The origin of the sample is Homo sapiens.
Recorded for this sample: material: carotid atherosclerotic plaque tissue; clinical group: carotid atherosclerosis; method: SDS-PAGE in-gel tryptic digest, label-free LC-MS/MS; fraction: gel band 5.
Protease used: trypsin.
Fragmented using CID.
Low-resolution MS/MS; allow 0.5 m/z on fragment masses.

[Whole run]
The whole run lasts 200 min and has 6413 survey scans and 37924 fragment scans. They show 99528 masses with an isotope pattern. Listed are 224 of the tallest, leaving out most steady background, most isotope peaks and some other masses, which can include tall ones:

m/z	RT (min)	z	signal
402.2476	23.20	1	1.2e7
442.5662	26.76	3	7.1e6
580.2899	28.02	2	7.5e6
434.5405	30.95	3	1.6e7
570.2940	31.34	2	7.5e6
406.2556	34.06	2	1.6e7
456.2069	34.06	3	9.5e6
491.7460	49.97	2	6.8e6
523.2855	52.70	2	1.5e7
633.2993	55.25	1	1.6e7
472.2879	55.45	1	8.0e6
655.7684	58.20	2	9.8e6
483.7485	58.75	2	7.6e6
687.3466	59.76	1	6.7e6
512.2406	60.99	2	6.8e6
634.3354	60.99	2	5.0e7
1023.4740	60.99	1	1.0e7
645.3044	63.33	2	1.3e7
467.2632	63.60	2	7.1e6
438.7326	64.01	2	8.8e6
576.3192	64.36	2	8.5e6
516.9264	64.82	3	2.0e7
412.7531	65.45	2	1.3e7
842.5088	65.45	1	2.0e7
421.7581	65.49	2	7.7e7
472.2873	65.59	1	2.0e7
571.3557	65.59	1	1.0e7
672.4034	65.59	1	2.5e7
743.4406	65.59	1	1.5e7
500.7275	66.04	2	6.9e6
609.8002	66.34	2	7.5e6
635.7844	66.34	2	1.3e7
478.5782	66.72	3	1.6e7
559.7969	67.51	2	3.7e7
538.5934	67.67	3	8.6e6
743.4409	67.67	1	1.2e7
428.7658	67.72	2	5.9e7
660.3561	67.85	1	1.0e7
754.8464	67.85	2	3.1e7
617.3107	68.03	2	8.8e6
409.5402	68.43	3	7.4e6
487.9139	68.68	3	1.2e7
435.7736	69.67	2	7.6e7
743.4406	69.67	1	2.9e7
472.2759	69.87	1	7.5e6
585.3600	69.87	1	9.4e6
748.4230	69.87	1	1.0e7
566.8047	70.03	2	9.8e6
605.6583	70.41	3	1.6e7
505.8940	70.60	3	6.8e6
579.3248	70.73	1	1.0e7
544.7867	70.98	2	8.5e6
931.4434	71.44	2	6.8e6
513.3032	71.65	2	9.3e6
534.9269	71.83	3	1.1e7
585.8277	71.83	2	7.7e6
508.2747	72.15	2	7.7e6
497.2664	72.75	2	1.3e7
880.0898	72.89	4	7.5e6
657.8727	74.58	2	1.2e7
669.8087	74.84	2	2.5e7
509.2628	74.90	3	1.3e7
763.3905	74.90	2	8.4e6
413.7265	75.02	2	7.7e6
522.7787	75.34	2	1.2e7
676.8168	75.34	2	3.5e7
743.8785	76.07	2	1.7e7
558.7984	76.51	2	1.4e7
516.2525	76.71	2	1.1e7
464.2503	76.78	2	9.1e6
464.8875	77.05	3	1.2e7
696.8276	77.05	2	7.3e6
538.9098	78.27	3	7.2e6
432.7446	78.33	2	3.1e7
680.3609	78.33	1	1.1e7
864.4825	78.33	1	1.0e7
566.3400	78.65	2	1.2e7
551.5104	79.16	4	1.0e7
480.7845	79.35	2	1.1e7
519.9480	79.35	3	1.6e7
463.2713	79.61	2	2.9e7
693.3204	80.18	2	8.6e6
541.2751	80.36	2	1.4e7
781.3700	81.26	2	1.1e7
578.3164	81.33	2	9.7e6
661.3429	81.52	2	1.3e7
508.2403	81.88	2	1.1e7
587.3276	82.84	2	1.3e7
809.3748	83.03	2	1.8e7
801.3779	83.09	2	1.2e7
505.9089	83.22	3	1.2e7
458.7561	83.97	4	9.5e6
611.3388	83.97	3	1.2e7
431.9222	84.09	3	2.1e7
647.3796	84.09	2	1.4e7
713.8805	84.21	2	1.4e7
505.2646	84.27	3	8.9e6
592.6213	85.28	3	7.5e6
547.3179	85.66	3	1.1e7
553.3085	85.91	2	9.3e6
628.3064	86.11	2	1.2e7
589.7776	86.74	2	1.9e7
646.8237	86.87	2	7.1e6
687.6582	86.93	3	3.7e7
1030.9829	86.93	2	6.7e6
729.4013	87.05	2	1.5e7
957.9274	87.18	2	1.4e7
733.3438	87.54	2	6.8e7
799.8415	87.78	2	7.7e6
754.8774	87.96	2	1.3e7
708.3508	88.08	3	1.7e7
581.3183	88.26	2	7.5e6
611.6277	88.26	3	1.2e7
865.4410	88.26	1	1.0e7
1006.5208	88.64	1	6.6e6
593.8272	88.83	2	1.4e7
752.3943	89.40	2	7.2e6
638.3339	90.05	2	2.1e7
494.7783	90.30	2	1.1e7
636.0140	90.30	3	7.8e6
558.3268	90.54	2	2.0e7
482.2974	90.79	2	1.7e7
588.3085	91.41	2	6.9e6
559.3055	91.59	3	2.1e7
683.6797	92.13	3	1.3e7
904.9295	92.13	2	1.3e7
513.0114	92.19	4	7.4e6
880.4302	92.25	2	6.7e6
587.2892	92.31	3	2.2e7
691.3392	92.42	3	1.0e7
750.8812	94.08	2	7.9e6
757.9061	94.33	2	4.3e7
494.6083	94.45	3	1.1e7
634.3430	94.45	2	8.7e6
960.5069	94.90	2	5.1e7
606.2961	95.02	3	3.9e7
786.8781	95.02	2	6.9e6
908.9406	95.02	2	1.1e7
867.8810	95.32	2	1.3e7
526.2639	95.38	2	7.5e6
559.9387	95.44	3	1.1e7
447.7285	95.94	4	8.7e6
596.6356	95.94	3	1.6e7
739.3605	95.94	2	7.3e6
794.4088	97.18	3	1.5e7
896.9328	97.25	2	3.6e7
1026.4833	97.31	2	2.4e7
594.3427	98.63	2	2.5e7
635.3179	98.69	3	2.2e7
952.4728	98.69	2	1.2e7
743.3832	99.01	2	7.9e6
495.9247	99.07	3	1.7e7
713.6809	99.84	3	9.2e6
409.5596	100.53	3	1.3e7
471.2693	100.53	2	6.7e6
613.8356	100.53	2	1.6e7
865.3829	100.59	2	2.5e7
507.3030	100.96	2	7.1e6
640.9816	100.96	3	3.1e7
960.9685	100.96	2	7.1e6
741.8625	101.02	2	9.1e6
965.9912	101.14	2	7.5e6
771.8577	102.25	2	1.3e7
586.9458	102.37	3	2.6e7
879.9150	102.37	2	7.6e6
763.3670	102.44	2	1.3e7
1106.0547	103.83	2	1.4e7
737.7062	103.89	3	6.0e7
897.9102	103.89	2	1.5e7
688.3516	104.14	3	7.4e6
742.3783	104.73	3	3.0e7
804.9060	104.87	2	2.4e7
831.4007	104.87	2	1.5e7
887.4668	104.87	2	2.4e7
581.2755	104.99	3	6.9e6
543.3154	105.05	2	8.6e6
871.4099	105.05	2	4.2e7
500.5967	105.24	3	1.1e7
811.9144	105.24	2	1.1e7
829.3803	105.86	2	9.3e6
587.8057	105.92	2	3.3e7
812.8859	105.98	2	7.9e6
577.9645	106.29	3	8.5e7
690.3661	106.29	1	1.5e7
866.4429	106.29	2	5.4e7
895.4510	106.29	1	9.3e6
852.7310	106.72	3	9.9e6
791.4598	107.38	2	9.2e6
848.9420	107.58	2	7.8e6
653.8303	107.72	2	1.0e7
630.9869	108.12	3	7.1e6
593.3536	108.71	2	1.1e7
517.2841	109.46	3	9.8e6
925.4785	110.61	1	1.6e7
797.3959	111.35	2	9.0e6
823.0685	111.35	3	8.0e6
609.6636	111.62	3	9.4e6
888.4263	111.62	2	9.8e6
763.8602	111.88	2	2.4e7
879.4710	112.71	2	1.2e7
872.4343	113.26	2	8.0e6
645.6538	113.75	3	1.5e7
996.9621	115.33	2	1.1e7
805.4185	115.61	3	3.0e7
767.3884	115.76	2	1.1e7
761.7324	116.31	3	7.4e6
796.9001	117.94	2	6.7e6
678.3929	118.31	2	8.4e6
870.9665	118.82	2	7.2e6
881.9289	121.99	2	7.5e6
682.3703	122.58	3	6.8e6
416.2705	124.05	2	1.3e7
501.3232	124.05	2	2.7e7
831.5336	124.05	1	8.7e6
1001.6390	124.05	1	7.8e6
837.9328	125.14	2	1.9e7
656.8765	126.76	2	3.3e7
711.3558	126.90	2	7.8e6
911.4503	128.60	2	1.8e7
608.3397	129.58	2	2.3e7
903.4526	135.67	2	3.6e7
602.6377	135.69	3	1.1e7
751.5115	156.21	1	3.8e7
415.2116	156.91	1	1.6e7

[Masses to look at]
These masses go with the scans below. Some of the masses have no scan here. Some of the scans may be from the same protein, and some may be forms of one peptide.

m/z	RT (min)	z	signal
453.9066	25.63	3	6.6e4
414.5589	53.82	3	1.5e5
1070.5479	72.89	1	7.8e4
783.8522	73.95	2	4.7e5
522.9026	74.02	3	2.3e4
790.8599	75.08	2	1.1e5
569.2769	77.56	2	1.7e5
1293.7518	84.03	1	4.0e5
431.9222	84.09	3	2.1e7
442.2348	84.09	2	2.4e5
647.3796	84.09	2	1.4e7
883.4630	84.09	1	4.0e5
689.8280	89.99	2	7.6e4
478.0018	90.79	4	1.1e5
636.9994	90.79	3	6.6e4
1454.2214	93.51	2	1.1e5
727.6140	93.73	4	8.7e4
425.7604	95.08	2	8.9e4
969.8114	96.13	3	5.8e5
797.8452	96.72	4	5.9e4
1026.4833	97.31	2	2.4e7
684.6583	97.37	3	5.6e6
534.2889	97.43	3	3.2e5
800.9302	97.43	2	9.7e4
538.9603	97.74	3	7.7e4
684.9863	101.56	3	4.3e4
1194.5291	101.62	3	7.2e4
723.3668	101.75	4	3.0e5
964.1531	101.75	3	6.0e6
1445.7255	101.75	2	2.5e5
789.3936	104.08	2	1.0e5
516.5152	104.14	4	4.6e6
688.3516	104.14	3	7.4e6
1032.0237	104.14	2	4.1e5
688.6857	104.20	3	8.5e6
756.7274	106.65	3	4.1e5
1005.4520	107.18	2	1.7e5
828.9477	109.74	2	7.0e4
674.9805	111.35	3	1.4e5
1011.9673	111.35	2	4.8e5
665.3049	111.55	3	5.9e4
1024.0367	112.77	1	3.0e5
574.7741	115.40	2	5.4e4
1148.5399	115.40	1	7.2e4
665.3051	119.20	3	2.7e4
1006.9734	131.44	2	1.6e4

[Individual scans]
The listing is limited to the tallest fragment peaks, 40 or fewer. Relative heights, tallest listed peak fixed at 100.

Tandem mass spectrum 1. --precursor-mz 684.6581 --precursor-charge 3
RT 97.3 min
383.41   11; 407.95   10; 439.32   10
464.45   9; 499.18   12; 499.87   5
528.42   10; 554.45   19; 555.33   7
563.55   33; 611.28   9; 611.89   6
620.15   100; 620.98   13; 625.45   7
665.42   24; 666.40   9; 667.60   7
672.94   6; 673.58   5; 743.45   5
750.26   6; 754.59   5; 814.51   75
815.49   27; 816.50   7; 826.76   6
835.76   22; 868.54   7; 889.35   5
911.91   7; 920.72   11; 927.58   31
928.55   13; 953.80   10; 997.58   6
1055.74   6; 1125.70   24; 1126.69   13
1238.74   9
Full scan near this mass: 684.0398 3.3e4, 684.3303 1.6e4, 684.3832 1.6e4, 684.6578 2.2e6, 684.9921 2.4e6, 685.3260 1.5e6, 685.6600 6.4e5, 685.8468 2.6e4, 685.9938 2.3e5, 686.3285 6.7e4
Candidate sequences: {"VLAVNQENEQLMEDYEK": "99%"}
Annotation: 620.15 [b(11)++]; 814.51 [y(6)]; 563.55 [b(10)++]; 927.58 [y(7)]; 815.49 [y(6) isotope]; 1125.70 [b(10)]; 665.42 [y(5)-H2O]; 835.76 [y(13)++]; 554.45 [y(4)]; 928.55 [y(7) isotope]; 1126.69 [b(10) isotope]; 920.72 [y(15)++]; 383.41 [b(4)]; 528.42 [y(8)++]; 953.80 [b(16)++]; 439.32 [y(3)]; 407.95 [y(6)++]; 464.45 [y(7)++]; 1238.74 [b(11)]; 555.33 [y(4) isotope]; 625.45 [b(6)]; 868.54 [b(8)]; 750.26 [b(13)++]; 997.58 [b(9)]; 1055.74 [y(8)]; 754.59 [b(7)]

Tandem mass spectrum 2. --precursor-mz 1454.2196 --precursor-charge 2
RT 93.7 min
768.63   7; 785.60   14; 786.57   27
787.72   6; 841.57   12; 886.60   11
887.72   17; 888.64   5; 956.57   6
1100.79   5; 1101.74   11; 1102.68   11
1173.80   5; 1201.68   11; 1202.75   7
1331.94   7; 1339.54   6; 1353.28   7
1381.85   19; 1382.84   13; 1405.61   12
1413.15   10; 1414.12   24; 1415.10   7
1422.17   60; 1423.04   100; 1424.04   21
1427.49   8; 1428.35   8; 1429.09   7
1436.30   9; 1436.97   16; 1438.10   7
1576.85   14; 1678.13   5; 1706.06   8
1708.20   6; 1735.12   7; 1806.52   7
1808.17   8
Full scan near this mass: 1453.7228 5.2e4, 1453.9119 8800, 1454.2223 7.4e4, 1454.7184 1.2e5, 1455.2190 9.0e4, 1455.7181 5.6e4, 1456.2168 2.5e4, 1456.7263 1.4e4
Candidate sequences: {"IVQTYHVNM[Oxidation]AGTNPYTTITPQEIN[Deamidated]GK": "70%", "IVQTYHVNM[Oxidation]AGTNPYTTITPQ[Deamidated]EINGK": "5%"}
Localization is not certain.
Annotation for the leading candidate: 786.57 [y(7)]; 887.72 [y(8)]; 1576.85 [y(14)]; 841.57 [b(7)]; 1102.68 [b(9)]; 1101.74 [y(10)]; 1706.06 [b(15)]; 1735.12 [y(16)]; 768.63 [y(7)-H2O]; 1331.94 [b(12)]; 787.72 [y(7) isotope]; 1173.80 [b(10)]; 888.64 [y(8) isotope]

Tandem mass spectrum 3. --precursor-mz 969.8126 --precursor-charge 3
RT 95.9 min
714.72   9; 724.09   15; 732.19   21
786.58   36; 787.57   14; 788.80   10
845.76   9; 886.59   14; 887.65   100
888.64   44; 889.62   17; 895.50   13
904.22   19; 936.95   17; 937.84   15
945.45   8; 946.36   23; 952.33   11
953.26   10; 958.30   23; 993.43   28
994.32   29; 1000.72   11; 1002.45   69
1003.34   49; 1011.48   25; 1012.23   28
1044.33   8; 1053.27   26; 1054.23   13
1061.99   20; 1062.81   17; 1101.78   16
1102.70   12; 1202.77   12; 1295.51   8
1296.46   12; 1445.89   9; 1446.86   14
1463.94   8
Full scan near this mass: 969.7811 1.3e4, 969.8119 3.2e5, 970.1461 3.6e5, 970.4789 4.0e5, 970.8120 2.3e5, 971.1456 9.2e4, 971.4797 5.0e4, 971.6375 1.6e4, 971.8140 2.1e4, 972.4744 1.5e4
Candidate sequences: {"IVQTYHVNM[Oxidation]AGTNPYTTITPQEIN[Deamidated]GK": "80%", "IVQTYHVNM[Oxidation]AGTNPYTTITPQ[Deamidated]EINGK": "10%"}
Localization is not certain.
Annotation for the leading candidate: 887.65 [y(8)]; 1002.45 [b(18)-H2O++]; 888.64 [y(8) isotope]; 786.58 [y(7)]; 1011.48 [b(18)++]; 732.19 [y(13)++]; 1061.99 [b(19)++]; 1101.78 [y(10)]; 787.57 [y(7) isotope]; 1202.77 [y(11)]; 1000.72 [y(9)]; 1445.89 [b(13)]; 945.45 [b(17)-H2O++]; 1295.51 [b(23)++]

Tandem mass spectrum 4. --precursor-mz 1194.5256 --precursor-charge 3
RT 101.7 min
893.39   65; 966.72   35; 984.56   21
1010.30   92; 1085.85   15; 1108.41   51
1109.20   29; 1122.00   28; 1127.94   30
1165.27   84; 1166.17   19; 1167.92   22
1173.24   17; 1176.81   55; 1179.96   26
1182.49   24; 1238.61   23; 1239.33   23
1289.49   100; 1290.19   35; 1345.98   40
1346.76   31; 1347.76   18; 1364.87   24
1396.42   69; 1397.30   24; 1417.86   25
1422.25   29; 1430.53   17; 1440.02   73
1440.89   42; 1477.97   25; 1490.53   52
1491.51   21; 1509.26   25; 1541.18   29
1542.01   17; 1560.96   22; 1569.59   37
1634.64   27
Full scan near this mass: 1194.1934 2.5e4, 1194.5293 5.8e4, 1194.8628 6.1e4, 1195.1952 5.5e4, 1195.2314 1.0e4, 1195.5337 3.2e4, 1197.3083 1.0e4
Candidate sequences: {"VTNEGTTSTLTM[Oxidation]NPVSFGN[Deamidated]EHSYLC[Carbamidomethyl]TATC[Carbamidomethyl]ESR": "90%"}
Annotation: 1289.49 [y(22)++]; 1010.30 [y(17)++]; 1165.27 [y(20)++]; 1440.02 [y(25)++]; 1396.42 [y(24)++]; 893.39 [y(15)++]; 1490.53 [y(26)++]; 1108.41 [y(19)++]; 1345.98 [y(23)++]; 1569.59 [y(28)++]; 966.72 [y(16)++]; 1127.94 [y(30)+++]; 1541.18 [y(27)++]; 1634.64 [y(29)++]; 1239.33 [y(21)++]; 984.56 [y(8)]; 1430.53 [b(26)++]

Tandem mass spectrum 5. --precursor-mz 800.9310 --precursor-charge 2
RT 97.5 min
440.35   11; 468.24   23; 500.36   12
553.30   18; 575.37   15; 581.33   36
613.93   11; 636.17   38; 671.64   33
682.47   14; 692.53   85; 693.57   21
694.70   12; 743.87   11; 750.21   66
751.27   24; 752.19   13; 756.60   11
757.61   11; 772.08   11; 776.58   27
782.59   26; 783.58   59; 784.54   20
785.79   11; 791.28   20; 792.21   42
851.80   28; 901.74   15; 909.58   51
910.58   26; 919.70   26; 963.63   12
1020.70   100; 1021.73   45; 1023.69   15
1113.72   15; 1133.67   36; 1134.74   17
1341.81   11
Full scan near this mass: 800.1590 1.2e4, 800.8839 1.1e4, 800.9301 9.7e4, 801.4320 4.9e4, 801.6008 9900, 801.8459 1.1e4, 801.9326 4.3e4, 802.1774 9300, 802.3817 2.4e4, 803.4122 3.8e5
Candidate sequences: {"VC[Carbamidomethyl]AHITNIPFSITK": "99%"}
Annotation: 1020.70 [y(9)]; 692.53 [y(6)]; 909.58 [b(8)]; 1021.73 [y(9) isotope]; 792.21 [precursor-H2O++]; 636.17 [y(11)++]; 1133.67 [y(10)]; 581.33 [b(5)]; 671.64 [y(12)++]; 919.70 [y(8)]; 910.58 [b(8) isotope]; 468.24 [b(4)]; 693.57 [y(6) isotope]; 553.30 [a(5)]; 1134.74 [y(10) isotope]; 682.47 [b(6)]; 1341.81 [y(12)]; 440.35 [a(4)]

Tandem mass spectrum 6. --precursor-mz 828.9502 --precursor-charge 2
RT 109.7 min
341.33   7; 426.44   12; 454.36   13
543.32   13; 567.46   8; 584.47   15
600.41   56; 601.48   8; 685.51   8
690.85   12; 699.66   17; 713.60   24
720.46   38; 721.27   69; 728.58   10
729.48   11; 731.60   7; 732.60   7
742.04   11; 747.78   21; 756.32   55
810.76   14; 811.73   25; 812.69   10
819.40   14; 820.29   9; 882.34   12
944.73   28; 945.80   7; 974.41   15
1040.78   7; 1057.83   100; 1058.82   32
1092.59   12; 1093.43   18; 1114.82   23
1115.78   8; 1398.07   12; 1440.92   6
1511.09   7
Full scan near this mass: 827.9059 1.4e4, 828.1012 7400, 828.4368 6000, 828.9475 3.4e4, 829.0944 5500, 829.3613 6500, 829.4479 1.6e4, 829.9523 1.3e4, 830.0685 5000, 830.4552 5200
Candidate sequences: {"KQFGAQANVIGPWIQ": "99%"}
Annotation: 1057.83 [b(10)]; 600.41 [y(5)]; 756.32 [b(14)++]; 1058.82 [b(10) isotope]; 944.73 [b(9)]; 713.60 [y(6)]; 1114.82 [b(11)]; 699.66 [b(13)++]; 543.32 [y(4)]; 1398.07 [b(13)]; 1115.78 [b(11) isotope]; 601.48 [y(5) isotope]; 945.80 [b(9) isotope]; 731.60 [b(7)]; 1511.09 [b(14)]; 1040.78 [b(10)-NH3]

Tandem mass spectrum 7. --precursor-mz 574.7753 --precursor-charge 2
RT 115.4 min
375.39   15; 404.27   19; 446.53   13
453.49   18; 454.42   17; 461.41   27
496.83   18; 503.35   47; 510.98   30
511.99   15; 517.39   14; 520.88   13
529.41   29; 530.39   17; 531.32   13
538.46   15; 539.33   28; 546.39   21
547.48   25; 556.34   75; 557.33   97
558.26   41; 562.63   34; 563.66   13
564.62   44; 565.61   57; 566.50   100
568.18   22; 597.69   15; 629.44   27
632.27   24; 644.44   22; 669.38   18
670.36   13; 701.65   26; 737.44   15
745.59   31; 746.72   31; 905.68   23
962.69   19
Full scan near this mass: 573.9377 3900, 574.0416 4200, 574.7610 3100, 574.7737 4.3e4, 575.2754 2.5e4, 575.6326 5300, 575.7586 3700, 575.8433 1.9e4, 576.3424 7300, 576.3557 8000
Candidate sequences: {"WGC[Carbamidomethyl]LEQVEK": "99%"}
Annotation: 565.61 [precursor-H2O++]; 503.35 [y(4)]; 745.59 [y(6)]; 632.27 [y(5)]; 905.68 [y(7)]; 962.69 [y(8)]; 404.27 [b(3)]; 453.49 [y(7)++]; 375.39 [y(3)]; 517.39 [b(4)]

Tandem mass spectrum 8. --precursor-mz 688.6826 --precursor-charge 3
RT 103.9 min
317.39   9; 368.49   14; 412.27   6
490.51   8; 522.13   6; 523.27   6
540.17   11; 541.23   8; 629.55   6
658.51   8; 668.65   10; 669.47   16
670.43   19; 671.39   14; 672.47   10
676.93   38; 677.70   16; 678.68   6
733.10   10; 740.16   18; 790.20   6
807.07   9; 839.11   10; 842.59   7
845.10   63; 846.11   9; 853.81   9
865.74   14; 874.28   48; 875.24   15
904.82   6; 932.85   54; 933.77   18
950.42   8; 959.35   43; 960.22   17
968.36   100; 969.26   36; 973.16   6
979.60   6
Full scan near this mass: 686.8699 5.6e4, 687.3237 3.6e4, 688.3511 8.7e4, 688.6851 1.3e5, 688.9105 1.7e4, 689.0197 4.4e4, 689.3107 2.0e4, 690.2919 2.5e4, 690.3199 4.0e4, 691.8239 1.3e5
Candidate sequences: {"KAGTQIEN[Deamidated]IEEDFRDGLK": "70%", "KAGTQ[Deamidated]IENIEEDFRDGLK": "10%"}
Localization is not certain.
Annotation for the leading candidate: 968.36 [y(17)++]; 845.10 [y(14)-H2O++]; 932.85 [y(16)++]; 874.28 [b(15)++]; 959.35 [b(17)++]; 368.49 [y(6)++]; 668.65 [y(11)++]; 317.39 [y(3)]; 853.81 [y(14)++]; 490.51 [y(8)++]; 950.42 [b(17)-H2O++]; 790.20 [y(13)++]; 904.82 [y(15)++]; 979.60 [y(8)]

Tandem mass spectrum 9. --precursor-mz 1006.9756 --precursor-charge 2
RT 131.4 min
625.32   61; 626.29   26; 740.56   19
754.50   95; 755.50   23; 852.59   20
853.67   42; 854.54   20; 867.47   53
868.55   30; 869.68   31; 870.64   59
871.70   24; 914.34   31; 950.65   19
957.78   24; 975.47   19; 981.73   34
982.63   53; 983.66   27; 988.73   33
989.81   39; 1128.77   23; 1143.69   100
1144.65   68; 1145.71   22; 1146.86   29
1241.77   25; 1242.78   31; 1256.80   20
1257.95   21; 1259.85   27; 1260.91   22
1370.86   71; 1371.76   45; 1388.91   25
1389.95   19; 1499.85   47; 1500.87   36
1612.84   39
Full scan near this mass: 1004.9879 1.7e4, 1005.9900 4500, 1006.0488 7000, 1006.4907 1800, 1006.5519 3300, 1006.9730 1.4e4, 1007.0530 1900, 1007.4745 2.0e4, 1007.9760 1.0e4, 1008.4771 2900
Candidate sequences: {"GETILENIEFLEDTDM[Oxidation]K": "99%"}
Annotation: 1143.69 [y(9)]; 754.50 [y(6)]; 1370.86 [y(11)]; 1144.65 [y(9) isotope]; 625.32 [y(5)]; 870.64 [b(8)]; 867.47 [y(7)]; 982.63 [b(9)-NH3]; 1499.85 [y(12)]; 1371.76 [y(11) isotope]; 1612.84 [y(13)]; 1500.87 [y(12) isotope]; 1242.78 [b(11)-NH3]; 914.34 [y(15)++]; 868.55 [y(7) isotope]; 1146.86 [b(10)]; 1259.85 [b(11)]; 983.66 [b(9)-NH3 isotope]; 626.29 [y(5) isotope]; 1388.91 [b(12)]; 1241.77 [b(11)-H2O]; 871.70 [b(8) isotope]; 1128.77 [b(10)-H2O]; 755.50 [y(6) isotope]; 1260.91 [b(11) isotope]; 852.59 [b(8)-H2O]; 1256.80 [y(10)]; 740.56 [b(7)-NH3]; 1389.95 [b(12) isotope]

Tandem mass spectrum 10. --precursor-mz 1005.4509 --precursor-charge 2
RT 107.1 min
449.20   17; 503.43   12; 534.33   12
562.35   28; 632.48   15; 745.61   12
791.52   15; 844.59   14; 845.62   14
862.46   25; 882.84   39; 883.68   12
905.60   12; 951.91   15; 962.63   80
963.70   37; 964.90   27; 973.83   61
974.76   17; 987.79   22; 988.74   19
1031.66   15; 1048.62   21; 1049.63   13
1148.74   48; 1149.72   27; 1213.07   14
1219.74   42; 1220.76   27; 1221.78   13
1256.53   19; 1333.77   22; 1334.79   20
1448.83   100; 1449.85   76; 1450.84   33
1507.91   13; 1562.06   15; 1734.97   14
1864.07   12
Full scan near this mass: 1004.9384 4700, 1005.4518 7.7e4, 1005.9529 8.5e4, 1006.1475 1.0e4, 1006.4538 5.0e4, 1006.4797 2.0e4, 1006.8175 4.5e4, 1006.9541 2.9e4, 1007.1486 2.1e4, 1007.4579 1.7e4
Relative to scan 7, this peptide measures about 861.35 Da heavier. Shared peaks include scan 7's y(4), y(5), y(6), y(7) and y(8).
Candidate sequences: {"M[Oxidation]VSDINN[Deamidated]AWGC[Carbamidomethyl]LEQVEK": "65%", "M[Oxidation]VSDIN[Deamidated]NAWGC[Carbamidomethyl]LEQVEK": "35%"}
Localization is not certain.
Annotation for the leading candidate: 1448.83 [y(12)]; 962.63 [y(8)]; 1449.85 [y(12) isotope]; 1148.74 [y(9)]; 1219.74 [y(10)]; 882.84 [y(15)++]; 963.70 [y(8) isotope]; 562.35 [b(5)]; 1220.76 [y(10) isotope]; 1149.72 [y(9) isotope]; 862.46 [b(8)]; 1048.62 [b(9)]; 1334.79 [y(11)]; 449.20 [b(4)]; 1562.06 [y(13)]; 632.48 [y(5)]; 791.52 [b(7)]; 1031.66 [b(9)-NH3]; 844.59 [b(8)-H2O]; 1734.97 [b(15)]; 1507.91 [b(13)]; 1049.63 [b(9) isotope]; 534.33 [a(5)]; 745.61 [y(6)]; 905.60 [y(7)]; 1864.07 [b(16)]; 503.43 [y(4)]

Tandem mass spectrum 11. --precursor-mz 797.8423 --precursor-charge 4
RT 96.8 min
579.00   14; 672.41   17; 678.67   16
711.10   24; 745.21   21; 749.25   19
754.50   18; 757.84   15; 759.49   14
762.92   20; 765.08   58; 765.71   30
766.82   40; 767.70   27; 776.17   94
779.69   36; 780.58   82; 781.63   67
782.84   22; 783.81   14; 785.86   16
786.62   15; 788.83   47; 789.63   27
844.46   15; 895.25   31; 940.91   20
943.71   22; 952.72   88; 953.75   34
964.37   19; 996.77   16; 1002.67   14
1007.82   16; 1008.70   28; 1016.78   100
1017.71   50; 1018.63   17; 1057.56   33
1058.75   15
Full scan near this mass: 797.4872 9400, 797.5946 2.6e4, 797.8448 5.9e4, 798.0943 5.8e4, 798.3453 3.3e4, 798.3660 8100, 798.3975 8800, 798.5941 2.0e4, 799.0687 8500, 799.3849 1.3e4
Candidate sequences: {"ALLAC[Carbamidomethyl]EADVNVQDDDGSTALMC[Carbamidomethyl]AC[Carbamidomethyl]EHGHK with an M+1 precursor": "30%", "ALLAC[Carbamidomethyl]EADVNVQ[Deamidated]DDDGSTALMC[Carbamidomethyl]AC[Carbamidomethyl]EHGHK": "20%", "ALLAC[Carbamidomethyl]EADVN[Deamidated]VQDDDGSTALMC[Carbamidomethyl]AC[Carbamidomethyl]EHGHK": "10%"}
Annotation for the leading candidate: 1016.78 [y(18)++]; 952.72 [y(17)++]; 1057.56 [b(10)]; 895.25 [y(16)++]; 943.71 [b(9)]; 749.25 [b(14)-H2O++ or y(20)+++]; 1058.75 [b(10) isotope]

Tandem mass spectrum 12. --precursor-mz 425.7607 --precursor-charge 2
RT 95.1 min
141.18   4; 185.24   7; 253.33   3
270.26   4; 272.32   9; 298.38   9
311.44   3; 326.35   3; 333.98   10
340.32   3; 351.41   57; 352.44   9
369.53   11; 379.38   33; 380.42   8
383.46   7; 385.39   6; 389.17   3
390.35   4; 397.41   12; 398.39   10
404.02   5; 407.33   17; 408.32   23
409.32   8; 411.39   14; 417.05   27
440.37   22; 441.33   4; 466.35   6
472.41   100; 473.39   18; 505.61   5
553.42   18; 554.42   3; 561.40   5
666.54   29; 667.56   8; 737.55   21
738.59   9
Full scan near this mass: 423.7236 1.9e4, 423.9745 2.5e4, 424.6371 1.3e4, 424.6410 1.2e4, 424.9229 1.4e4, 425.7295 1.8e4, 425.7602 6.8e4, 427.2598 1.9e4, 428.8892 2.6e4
Candidate sequences: {"LAILGIHN": "99%"}
Annotation: 666.54 [y(6)]; 417.05 [precursor-H2O++]; 440.37 [y(4)]; 737.55 [y(7)]; 553.42 [y(5)]; 411.39 [b(4)]; 369.53 [y(7)++]; 333.98 [y(6)++]; 738.59 [y(7) isotope]; 298.38 [b(3)]; 667.56 [y(6) isotope]; 185.24 [b(2)]; 270.26 [y(2)]; 441.33 [y(4) isotope]; 554.42 [y(5) isotope]

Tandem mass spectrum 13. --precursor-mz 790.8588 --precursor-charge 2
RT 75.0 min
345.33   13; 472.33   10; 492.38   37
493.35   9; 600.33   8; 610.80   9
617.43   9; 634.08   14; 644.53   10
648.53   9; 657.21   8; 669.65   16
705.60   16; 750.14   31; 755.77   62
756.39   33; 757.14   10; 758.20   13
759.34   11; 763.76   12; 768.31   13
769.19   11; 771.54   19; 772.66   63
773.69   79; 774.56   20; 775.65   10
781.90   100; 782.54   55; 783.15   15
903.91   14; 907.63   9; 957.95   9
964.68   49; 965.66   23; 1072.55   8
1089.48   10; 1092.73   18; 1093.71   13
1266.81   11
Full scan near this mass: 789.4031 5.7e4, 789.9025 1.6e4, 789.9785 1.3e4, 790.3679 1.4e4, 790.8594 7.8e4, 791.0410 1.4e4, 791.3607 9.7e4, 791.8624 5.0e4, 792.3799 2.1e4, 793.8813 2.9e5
Candidate sequences: {"QDAC[Propionamide]QGDSGGVFAVR": "90%"}
Annotation: 781.90 [precursor-H2O++]; 964.68 [y(10)]; 492.38 [y(4)]; 965.66 [y(10) isotope]; 1092.73 [y(11)]; 669.65 [y(13)++]; 705.60 [y(7)]; 634.08 [y(12)++]; 345.33 [y(3)]; 1093.71 [y(11) isotope]; 1266.81 [y(12)]; 1089.48 [b(11)]; 472.33 [b(4)-NH3]; 907.63 [y(9)]; 493.35 [y(4) isotope]; 648.53 [y(6)]; 617.43 [b(5)]; 1072.55 [b(11)-NH3]; 600.33 [b(5)-NH3]; 657.21 [b(6)-NH3]

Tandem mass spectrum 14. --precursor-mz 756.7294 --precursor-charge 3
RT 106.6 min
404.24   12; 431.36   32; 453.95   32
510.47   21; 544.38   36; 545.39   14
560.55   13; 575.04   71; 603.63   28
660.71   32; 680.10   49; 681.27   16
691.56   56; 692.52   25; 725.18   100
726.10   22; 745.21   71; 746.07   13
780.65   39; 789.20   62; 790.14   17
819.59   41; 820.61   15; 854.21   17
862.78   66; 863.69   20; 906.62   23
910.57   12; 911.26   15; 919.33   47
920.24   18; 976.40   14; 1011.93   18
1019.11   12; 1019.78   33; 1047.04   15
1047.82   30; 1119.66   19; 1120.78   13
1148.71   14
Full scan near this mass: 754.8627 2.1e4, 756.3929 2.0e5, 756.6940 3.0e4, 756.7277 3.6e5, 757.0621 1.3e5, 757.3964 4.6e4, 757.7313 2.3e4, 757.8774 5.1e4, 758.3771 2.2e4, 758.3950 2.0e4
Candidate sequences: no confident match

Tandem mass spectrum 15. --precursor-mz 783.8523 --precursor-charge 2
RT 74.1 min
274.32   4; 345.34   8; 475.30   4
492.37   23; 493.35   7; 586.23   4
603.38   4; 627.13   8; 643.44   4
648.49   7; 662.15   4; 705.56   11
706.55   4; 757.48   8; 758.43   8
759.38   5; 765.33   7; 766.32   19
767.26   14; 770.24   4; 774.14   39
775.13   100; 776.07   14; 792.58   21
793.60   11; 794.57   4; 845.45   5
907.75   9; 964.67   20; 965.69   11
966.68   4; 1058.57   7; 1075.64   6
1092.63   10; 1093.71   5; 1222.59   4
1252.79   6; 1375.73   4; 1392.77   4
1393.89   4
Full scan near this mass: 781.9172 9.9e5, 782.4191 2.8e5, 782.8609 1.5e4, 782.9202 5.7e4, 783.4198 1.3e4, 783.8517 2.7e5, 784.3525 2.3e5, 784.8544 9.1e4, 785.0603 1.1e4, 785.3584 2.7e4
Compared with scan 13, the neutral mass is about 14.01 Da lighter. Recurring here: scan 13's y(3), y(4), y(6), y(7), y(9), y(10) and y(11). Moved by the same mass, divided by the ion's charge: that scan's b(5) to 603.38, y(12) to 1252.79, y(12)++ to 627.13.
Candidate sequences: {"QDAC[Carbamidomethyl]QGDSGGVFAVR": "99%"}
Annotation: 775.13 [precursor-H2O++]; 492.37 [y(4)]; 792.58 [y(8)]; 964.67 [y(10)]; 793.60 [y(8) isotope]; 705.56 [y(7)]; 965.69 [y(10) isotope]; 1092.63 [y(11)]; 907.75 [y(9)]; 345.34 [y(3)]; 627.13 [y(12)++]; 757.48 [b(7)-H2O]; 493.35 [y(4) isotope]; 1058.57 [b(11)-NH3]; 648.49 [y(6)]; 1252.79 [y(12)]; 1093.71 [y(11) isotope]; 845.45 [b(8)-NH3]; 475.30 [b(4)]; 274.32 [y(2)]; 1375.73 [b(14)-NH3]; 603.38 [b(5)]; 586.23 [b(5)-NH3]; 706.55 [y(7) isotope]; 1392.77 [b(14)]; 1393.89 [b(14) isotope]; 643.44 [b(6)-NH3]; 1222.59 [b(12)]

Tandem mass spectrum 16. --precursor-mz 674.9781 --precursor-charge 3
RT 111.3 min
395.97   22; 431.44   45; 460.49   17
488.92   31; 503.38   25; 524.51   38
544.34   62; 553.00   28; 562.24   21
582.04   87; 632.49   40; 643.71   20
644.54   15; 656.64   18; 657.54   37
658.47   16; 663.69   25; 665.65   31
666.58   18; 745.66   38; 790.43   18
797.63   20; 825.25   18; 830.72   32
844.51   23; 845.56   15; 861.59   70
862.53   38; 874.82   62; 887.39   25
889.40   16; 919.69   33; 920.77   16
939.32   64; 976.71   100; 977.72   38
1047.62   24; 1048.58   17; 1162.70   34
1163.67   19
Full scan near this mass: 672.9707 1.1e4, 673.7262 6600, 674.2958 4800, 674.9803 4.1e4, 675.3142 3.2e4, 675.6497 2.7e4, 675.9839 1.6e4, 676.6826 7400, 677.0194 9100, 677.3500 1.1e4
Relative to scan 7, the neutral mass is about 874.38 Da heavier. Shared peaks include scan 7's y(4), y(5) and y(6).
Candidate sequences: {"M[Oxidation]VSDINNAWGC[Propionamide]LEQVEK": "90%"}
Annotation: 976.71 [y(8)]; 582.04 [y(9)++]; 861.59 [b(8)]; 939.32 [b(16)++]; 874.82 [b(15)++]; 431.44 [b(8)++]; 632.49 [y(5)]; 524.51 [b(9)++]; 745.66 [y(6)]; 862.53 [b(8) isotope]; 977.72 [y(8) isotope]; 1162.70 [y(9)]; 919.69 [y(7)]; 488.92 [y(8)++]; 553.00 [b(10)++]; 503.38 [y(4)]; 1047.62 [b(9)]; 395.97 [b(7)++]; 562.24 [b(5)]; 1163.67 [y(9) isotope]; 790.43 [b(7)]; 825.25 [b(14)++]; 460.49 [y(7)++]; 1048.58 [b(9) isotope]; 920.77 [y(7) isotope]; 889.40 [y(15)++]

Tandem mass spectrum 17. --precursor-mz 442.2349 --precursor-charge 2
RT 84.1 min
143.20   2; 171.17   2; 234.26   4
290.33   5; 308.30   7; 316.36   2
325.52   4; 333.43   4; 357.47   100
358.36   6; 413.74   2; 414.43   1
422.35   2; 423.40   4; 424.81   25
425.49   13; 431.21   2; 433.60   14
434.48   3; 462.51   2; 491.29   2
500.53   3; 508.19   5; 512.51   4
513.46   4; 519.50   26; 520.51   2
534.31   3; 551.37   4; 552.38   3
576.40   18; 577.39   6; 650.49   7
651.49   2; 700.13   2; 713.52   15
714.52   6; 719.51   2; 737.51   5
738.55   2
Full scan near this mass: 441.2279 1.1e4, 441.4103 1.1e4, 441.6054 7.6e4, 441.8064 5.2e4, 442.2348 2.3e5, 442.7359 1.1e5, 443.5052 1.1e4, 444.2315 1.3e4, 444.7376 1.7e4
Candidate sequences: {"GIHNEVSK": "99%"}
Annotation: 357.47 [y(6)++]; 576.40 [y(5)]; 713.52 [y(6)]; 433.60 [precursor-H2O++]; 650.49 [b(6)]; 308.30 [b(3)]; 714.52 [y(6) isotope]; 577.39 [y(5) isotope]; 290.33 [b(3)-H2O]; 737.51 [b(7)]; 333.43 [y(3)]; 551.37 [b(5)]; 234.26 [y(2)]; 534.31 [b(5)-NH3]; 651.49 [b(6) isotope]; 738.55 [b(7) isotope]; 143.20 [a(2)]; 719.51 [b(7)-H2O]; 422.35 [b(4)]

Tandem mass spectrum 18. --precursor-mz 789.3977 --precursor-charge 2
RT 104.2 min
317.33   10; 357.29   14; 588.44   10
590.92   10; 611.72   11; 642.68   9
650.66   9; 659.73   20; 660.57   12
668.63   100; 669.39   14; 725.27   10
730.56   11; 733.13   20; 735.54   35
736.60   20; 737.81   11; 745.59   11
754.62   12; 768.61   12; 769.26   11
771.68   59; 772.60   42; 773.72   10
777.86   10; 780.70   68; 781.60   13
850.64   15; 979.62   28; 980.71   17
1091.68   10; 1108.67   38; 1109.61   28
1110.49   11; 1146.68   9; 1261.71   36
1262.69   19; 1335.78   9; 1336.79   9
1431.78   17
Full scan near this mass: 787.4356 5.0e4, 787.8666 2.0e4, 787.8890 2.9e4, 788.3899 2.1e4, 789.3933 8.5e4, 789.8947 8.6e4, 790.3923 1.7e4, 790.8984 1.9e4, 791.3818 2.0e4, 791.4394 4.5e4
Candidate sequences: {"IENIEEDFRDGLK": "99%"}
Annotation: 668.63 [y(11)++]; 780.70 [precursor-H2O++]; 1108.67 [y(9)]; 1261.71 [b(10)]; 735.54 [y(6)]; 1109.61 [y(9) isotope]; 979.62 [y(8)]; 736.60 [y(6) isotope]; 733.13 [y(12)++]; 1262.69 [b(10) isotope]; 980.71 [y(8) isotope]; 1431.78 [b(12)]; 850.64 [y(7)]; 357.29 [b(3)]; 611.72 [y(10)++]; 317.33 [y(3)]; 588.44 [y(5)]; 1091.68 [y(9)-NH3]; 1335.78 [y(11)]; 1146.68 [b(9)]; 1336.79 [y(11) isotope]

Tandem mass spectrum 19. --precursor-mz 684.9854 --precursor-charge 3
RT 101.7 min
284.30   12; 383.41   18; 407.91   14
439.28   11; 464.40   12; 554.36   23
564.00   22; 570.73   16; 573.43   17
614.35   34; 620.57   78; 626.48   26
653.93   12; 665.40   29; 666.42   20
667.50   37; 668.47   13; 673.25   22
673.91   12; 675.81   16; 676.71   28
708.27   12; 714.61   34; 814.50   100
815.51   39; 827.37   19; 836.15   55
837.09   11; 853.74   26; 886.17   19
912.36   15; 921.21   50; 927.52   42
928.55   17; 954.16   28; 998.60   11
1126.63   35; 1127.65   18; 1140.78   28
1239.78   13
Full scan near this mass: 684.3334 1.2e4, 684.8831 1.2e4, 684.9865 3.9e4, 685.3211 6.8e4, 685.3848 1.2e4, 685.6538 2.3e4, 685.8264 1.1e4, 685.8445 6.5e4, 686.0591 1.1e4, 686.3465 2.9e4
Compared with scan 1, this peptide measures about 0.98 Da heavier. Recurring here: scan 1's y(3), y(4), y(6), y(6)++, y(7), y(7)++, y(13)++ and y(15)++.
Candidate sequences: {"VLAVN[Deamidated]QENEQLMEDYEK": "50%", "VLAVNQ[Deamidated]ENEQLMEDYEK": "20%", "VLAVNQEN[Deamidated]EQLMEDYEK": "20%"}
Localization is not certain.
Annotation for the leading candidate: 814.50 [y(6)]; 620.57 [b(11)++]; 836.15 [y(13)++]; 921.21 [y(15)++]; 927.52 [y(7)]; 815.51 [y(6) isotope]; 1126.63 [b(10)]; 714.61 [y(11)++]; 665.40 [y(5)-H2O]; 954.16 [b(16)++]; 626.48 [b(6)]; 554.36 [y(4)]; 564.00 [b(10)++]; 1127.65 [b(10) isotope]; 383.41 [b(4)]; 928.55 [y(7) isotope]; 407.91 [y(6)++]; 1239.78 [b(11)]; 284.30 [b(3)]; 464.40 [y(7)++]; 439.28 [y(3)]; 998.60 [b(9)]

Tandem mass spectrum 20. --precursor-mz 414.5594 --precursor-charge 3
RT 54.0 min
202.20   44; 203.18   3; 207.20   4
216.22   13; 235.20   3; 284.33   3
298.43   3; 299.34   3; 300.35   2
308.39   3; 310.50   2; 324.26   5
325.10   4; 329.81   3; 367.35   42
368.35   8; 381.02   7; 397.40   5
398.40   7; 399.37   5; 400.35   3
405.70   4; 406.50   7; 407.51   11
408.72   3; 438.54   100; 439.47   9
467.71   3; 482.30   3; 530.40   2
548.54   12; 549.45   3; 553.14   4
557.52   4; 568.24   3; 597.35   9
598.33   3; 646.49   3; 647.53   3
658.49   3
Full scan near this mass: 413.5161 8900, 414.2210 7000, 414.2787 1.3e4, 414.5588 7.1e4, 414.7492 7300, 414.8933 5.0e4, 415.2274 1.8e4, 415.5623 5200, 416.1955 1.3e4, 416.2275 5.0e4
Candidate sequences: {"HR[Methyl]PELIDYGK": "85%"}
Annotation: 438.54 [b(7)++]; 367.35 [y(3)]; 548.54 [b(9)++]; 368.35 [y(3) isotope]; 482.30 [y(4)]; 308.39 [b(2)]; 298.43 [y(5)++]

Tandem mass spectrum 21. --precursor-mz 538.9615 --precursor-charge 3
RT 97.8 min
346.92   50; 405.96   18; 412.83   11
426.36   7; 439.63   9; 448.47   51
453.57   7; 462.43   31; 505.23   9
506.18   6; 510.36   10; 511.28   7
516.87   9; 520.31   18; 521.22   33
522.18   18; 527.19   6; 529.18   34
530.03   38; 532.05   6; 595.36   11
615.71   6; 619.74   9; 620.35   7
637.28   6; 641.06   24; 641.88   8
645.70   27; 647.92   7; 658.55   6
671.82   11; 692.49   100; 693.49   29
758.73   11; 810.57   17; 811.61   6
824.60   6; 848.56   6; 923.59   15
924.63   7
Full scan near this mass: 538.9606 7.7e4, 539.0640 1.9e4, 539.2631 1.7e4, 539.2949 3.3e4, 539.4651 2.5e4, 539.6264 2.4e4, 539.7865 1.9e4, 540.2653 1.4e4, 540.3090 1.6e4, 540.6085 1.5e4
Relative to scan 5, the neutral mass is about 14.02 Da heavier. The peaks in common include that scan's y(6) and y(12)++. Moved by the same mass: that scan's b(8) to 923.59.
Candidate sequences: {"VC[Propionamide]AHITNIPFSITK": "65%"}
Annotation: 692.49 [y(6)]; 448.47 [y(4)]; 346.92 [y(6)++]; 462.43 [b(8)++]; 693.49 [y(6) isotope]; 405.96 [b(7)++]; 810.57 [b(7)]; 923.59 [b(8)]; 671.82 [y(12)++]; 758.73 [y(13)++]; 595.36 [b(5) or y(5)]; 924.63 [b(8) isotope]; 811.61 [b(7) isotope]

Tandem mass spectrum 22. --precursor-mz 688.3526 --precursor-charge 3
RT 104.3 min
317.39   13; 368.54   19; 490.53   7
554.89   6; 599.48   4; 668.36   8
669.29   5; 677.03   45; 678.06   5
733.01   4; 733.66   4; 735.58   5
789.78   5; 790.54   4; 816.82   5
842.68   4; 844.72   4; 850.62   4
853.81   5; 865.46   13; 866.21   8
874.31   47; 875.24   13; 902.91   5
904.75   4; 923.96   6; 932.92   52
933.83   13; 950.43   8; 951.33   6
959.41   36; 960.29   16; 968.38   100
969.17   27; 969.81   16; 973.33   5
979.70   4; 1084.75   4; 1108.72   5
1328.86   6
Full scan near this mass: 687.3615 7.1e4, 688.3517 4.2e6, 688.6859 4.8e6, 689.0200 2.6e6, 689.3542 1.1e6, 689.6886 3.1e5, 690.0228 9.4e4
Against scan 18, the neutral mass is about 485.26 Da heavier. Recurring here: that scan's y(3), y(6), y(7), y(9), y(11)++ and y(12)++.
Candidate sequences: {"KAGTQIENIEEDFRDGLK": "99%"}
Annotation: 968.38 [y(17)++]; 932.92 [y(16)++]; 874.31 [b(15)++]; 959.41 [b(17)++]; 368.54 [y(6)++]; 317.39 [y(3)]; 668.36 [y(11)++]; 490.53 [y(8)++]; 554.89 [y(9)++]; 1108.72 [y(9)]; 735.58 [y(6)]; 850.62 [y(7)]; 733.01 [y(12)++]; 599.48 [b(6)]; 1084.75 [b(10)]

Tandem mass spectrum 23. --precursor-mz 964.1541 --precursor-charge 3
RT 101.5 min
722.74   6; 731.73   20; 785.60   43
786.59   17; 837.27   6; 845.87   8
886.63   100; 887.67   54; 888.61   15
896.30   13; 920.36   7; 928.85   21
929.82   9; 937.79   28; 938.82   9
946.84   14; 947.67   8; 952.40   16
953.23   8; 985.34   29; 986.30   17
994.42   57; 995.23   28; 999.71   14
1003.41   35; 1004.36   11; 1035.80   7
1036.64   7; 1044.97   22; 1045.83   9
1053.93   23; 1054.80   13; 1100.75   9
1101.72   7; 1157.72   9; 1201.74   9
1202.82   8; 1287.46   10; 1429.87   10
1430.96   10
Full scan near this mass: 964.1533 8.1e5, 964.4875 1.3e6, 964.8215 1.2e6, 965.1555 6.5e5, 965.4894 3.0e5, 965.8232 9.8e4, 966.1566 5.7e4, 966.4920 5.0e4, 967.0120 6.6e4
Candidate sequences: {"IVQTYHVNMAGTNPYTTITPQEINGK": "90%"}
Annotation: 886.63 [y(8)]; 994.42 [b(18)-H2O++]; 887.67 [y(8) isotope]; 785.60 [y(7)]; 1003.41 [b(18)++]; 1053.93 [b(19)++]; 731.73 [y(13)++]; 786.59 [y(7) isotope]; 946.84 [b(17)++]; 999.71 [y(9)]; 896.30 [b(16)++]; 1429.87 [b(13)]; 1430.96 [b(13) isotope]; 1287.46 [b(23)++]; 1201.74 [y(11)]; 1157.72 [b(10)]; 1100.75 [y(10)]; 1202.82 [y(11) isotope]; 845.87 [b(15)++]; 1101.72 [y(10) isotope]; 722.74 [y(13)-H2O++]

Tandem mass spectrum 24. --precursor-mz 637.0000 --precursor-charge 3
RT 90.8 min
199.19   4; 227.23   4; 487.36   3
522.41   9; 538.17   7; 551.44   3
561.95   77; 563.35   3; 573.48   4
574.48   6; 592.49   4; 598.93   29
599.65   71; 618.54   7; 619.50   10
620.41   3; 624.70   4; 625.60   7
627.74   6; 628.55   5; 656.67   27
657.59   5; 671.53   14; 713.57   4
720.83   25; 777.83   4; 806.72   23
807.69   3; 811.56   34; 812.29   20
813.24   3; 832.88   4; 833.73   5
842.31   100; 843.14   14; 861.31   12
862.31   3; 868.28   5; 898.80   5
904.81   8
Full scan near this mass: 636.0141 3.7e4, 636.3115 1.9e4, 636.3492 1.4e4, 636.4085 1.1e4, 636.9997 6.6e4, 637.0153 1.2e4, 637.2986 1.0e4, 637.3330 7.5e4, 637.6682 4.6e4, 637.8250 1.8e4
Candidate sequences: {"ILAGDKN[Deamidated]YITMDELRR": "95%"}
Annotation: 842.31 [y(14)++]; 561.95 [y(14)+++]; 599.65 [y(15)+++]; 598.93 [y(9)++]; 656.67 [y(10)++]; 720.83 [y(11)++]; 806.72 [y(13)++]; 777.83 [y(12)++]; 227.23 [b(2)]; 573.48 [y(4)]; 713.57 [b(7)]; 199.19 [a(2)]

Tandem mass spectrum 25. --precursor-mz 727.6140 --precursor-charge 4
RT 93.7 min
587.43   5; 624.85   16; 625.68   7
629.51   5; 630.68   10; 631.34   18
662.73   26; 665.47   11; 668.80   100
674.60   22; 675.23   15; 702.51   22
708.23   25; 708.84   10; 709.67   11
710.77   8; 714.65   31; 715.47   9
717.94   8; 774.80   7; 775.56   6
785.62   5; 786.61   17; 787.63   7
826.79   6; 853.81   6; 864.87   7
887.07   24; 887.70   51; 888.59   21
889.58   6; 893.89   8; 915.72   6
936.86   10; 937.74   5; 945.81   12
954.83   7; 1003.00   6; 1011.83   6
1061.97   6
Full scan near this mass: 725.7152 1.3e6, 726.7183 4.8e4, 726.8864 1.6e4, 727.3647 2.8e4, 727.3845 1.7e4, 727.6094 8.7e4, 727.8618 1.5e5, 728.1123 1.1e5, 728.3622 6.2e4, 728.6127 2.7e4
Candidate sequences: none found

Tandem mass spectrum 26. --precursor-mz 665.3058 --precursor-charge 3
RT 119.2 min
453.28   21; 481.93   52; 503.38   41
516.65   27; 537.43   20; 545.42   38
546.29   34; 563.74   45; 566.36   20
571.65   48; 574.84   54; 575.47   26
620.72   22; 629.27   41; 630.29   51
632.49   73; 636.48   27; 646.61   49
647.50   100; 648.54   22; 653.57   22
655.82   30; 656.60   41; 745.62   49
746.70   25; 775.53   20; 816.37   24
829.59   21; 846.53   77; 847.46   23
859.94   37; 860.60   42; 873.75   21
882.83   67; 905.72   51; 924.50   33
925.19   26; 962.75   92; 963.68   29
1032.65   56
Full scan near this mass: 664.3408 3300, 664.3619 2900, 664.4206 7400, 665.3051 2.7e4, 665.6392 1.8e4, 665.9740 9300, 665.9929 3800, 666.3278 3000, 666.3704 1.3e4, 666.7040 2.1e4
Compared with scan 7, this peptide measures about 845.36 Da heavier. Recurring here: scan 7's y(4), y(5), y(6), y(7) and y(8).
Candidate sequences: {"MVSDINN[Deamidated]AWGC[Carbamidomethyl]LEQVEK": "60%", "MVSDIN[Deamidated]NAWGC[Carbamidomethyl]LEQVEK": "35%"}
Localization is not certain.
Annotation for the leading candidate: 962.75 [y(8)]; 846.53 [b(8)]; 632.49 [y(5)]; 882.83 [y(15)++]; 1032.65 [b(9)]; 574.84 [y(9)++]; 481.93 [y(8)++]; 905.72 [y(7)]; 745.62 [y(6)]; 503.38 [y(4)]; 545.42 [b(10)++]; 859.94 [b(15)++]; 924.50 [b(16)++]; 963.68 [y(8) isotope]; 847.46 [b(8) isotope]; 873.75 [y(15)-H2O++]; 775.53 [b(7)]

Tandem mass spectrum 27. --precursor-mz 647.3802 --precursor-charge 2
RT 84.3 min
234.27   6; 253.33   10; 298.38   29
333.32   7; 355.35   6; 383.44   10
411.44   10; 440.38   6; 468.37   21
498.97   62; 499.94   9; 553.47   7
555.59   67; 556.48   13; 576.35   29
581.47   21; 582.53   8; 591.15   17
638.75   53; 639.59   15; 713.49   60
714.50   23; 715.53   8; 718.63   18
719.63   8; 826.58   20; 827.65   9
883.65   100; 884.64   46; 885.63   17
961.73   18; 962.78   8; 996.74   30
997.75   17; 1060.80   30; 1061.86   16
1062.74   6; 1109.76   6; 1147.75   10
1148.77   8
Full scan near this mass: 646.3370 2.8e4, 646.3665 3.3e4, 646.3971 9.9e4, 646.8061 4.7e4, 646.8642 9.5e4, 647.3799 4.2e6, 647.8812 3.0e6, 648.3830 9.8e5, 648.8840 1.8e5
Relative to scan 17, this peptide measures about 410.29 Da heavier. The two peak together, so the shorter may have broken off the longer in the ion source. The peaks in common include scan 17's y(2), y(3), y(5) and y(6). Moved by the same mass: scan 17's b(3) to 718.63 (b(7) here), b(5) to 961.73 (b(9) here), b(6) to 1060.80 (b(10) here), b(7) to 1147.75 (b(11) here).
Candidate sequences: {"LAILGIHNEVSK": "99%"}
Annotation: 883.65 [y(8)]; 555.59 [y(10)++]; 498.97 [y(9)++]; 713.49 [y(6)]; 638.75 [precursor-H2O++]; 884.64 [y(8) isotope]; 996.74 [y(9)]; 1060.80 [b(10)]; 298.38 [b(3)]; 576.35 [y(5)]; 714.50 [y(6) isotope]; 468.37 [b(5)]; 581.47 [b(6)]; 826.58 [y(7)]; 718.63 [b(7)]; 961.73 [b(9)]; 997.75 [y(9) isotope]; 591.15 [y(11)++]; 1061.86 [b(10) isotope]; 411.44 [b(4)]; 1147.75 [b(11)]; 383.44 [a(4)]; 827.65 [y(7) isotope]; 962.78 [b(9) isotope]; 582.53 [b(6) isotope]; 1148.77 [b(11) isotope]; 719.63 [b(7) isotope]; 553.47 [a(6)]; 333.32 [y(3)]; 1109.76 [y(10)]; 234.27 [y(2)]; 440.38 [a(5)]

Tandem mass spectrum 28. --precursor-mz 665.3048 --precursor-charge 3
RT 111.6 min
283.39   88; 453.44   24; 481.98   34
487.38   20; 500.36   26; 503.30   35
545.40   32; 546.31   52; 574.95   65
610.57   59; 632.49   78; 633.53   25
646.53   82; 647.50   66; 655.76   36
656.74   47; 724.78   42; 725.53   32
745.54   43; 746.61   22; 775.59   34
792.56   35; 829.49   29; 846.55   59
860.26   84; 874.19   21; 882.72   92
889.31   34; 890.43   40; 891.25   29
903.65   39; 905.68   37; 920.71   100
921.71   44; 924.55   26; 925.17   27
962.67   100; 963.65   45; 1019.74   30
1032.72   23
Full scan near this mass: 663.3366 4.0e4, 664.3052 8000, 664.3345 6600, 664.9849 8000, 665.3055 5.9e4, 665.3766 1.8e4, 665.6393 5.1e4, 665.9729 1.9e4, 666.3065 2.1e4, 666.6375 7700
Relative to scan 7, this peptide measures about 845.36 Da heavier. Shared peaks include scan 7's y(4), y(5), y(6), y(7), y(7)++ and y(8).
Candidate sequences: {"MVSDINN[Deamidated]AWGC[Carbamidomethyl]LEQVEK": "70%", "MVSDIN[Deamidated]NAWGC[Carbamidomethyl]LEQVEK": "30%"}
Localization is not certain.
Annotation for the leading candidate: 962.67 [y(8)]; 882.72 [y(15)++]; 860.26 [b(15)++]; 632.49 [y(5)]; 574.95 [y(9)++]; 846.55 [b(8)]; 610.57 [y(10)++]; 546.31 [b(5)]; 963.65 [y(8) isotope]; 745.54 [y(6)]; 905.68 [y(7)]; 503.30 [y(4)]; 775.59 [b(7)]; 481.98 [y(8)++]; 545.40 [b(10)++]; 829.49 [b(8)-NH3]; 924.55 [b(16)++]; 633.53 [y(5) isotope]; 453.44 [y(7)++]; 1032.72 [b(9)]

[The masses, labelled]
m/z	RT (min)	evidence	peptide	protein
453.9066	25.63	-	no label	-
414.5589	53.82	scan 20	HR[Methyl]PELIDYGK	ACTN1
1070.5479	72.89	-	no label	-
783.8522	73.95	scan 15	QDAC[Carbamidomethyl]QGDSGGVFAVR	C1R
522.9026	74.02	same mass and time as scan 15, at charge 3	QDAC[Carbamidomethyl]QGDSGGVFAVR	C1R
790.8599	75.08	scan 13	QDAC[Propionamide]QGDSGGVFAVR	C1R
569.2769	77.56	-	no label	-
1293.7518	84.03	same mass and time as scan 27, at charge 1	LAILGIHNEVSK	ACTN1
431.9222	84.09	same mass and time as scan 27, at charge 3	LAILGIHNEVSK	ACTN1
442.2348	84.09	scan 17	GIHNEVSK	ACTN1
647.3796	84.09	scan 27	LAILGIHNEVSK	ACTN1
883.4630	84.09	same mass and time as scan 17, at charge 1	GIHNEVSK	ACTN1
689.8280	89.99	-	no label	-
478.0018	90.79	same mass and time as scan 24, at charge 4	ILAGDKN[Deamidated]YITMDELRR	ACTN1
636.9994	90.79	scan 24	ILAGDKN[Deamidated]YITMDELRR	ACTN1
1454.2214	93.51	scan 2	IVQTYHVNM[Oxidation]AGTNPYTTITPQEIN[Deamidated]GK (uncertain)	ACTN1, if the peptide is right
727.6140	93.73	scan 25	no label	-
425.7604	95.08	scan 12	LAILGIHN	ACTN1
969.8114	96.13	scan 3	IVQTYHVNM[Oxidation]AGTNPYTTITPQEIN[Deamidated]GK (site uncertain)	ACTN1
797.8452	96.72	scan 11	ALLAC[Carbamidomethyl]EADVNVQDDDGSTALMC[Carbamidomethyl]AC[Carbamidomethyl]EHGHK with an M+1 precursor (only a guess)	KANK2, if the peptide is right
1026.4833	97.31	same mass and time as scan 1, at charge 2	VLAVNQENEQLMEDYEK	ACTN1
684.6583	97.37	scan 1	VLAVNQENEQLMEDYEK	ACTN1
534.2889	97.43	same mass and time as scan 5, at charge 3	VC[Carbamidomethyl]AHITNIPFSITK	RBM12
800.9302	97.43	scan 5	VC[Carbamidomethyl]AHITNIPFSITK	RBM12
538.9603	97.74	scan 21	VC[Propionamide]AHITNIPFSITK (uncertain)	RBM12, if the peptide is right
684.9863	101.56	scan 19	VLAVN[Deamidated]QENEQLMEDYEK (site uncertain)	ACTN1
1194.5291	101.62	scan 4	VTNEGTTSTLTM[Oxidation]NPVSFGN[Deamidated]EHSYLC[Carbamidomethyl]TATC[Carbamidomethyl]ESR	VCAM1
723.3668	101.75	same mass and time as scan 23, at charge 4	IVQTYHVNMAGTNPYTTITPQEINGK	ACTN1
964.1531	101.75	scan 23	IVQTYHVNMAGTNPYTTITPQEINGK	ACTN1
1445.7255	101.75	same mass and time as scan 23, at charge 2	IVQTYHVNMAGTNPYTTITPQEINGK	ACTN1
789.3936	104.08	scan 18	IENIEEDFRDGLK	ACTN1
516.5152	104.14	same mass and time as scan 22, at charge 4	KAGTQIENIEEDFRDGLK	ACTN1
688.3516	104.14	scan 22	KAGTQIENIEEDFRDGLK	ACTN1
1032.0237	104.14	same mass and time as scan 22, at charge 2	KAGTQIENIEEDFRDGLK	ACTN1
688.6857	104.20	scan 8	KAGTQIEN[Deamidated]IEEDFRDGLK (uncertain)	ACTN1, if the peptide is right
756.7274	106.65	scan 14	no label	-
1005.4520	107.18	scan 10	M[Oxidation]VSDINN[Deamidated]AWGC[Carbamidomethyl]LEQVEK (site uncertain)	ACTN1
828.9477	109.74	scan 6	KQFGAQANVIGPWIQ	ACTN1
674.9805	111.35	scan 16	M[Oxidation]VSDINNAWGC[Propionamide]LEQVEK	ACTN1
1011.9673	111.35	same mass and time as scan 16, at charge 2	M[Oxidation]VSDINNAWGC[Propionamide]LEQVEK	ACTN1
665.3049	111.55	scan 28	MVSDINN[Deamidated]AWGC[Carbamidomethyl]LEQVEK (site uncertain)	ACTN1
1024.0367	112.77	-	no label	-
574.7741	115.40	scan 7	WGC[Carbamidomethyl]LEQVEK	ACTN1
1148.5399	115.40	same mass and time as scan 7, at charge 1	WGC[Carbamidomethyl]LEQVEK	ACTN1
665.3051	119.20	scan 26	MVSDINN[Deamidated]AWGC[Carbamidomethyl]LEQVEK (site uncertain)	ACTN1
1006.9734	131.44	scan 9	GETILENIEFLEDTDM[Oxidation]K	VCAM1

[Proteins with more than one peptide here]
- Scans 1, 3, 6, 7, 10, 12, 16, 17, 18, 19, 20, 22, 23, 24, 26, 27 and 28: 12 peptides of Alpha-actinin-1 (ACTN1, P12814). These scans cover residues 47-64, 186-195, 265-281, 360-376, 566-603, 633-647 and 835-850 of its 892 residues. Scans 2 and 8 may belong here too.
- Scans 4 and 9: 2 peptides of Vascular cell adhesion protein 1 (VCAM1, P19320). These scans cover residues 71-102 and 443-459 of its 739 residues.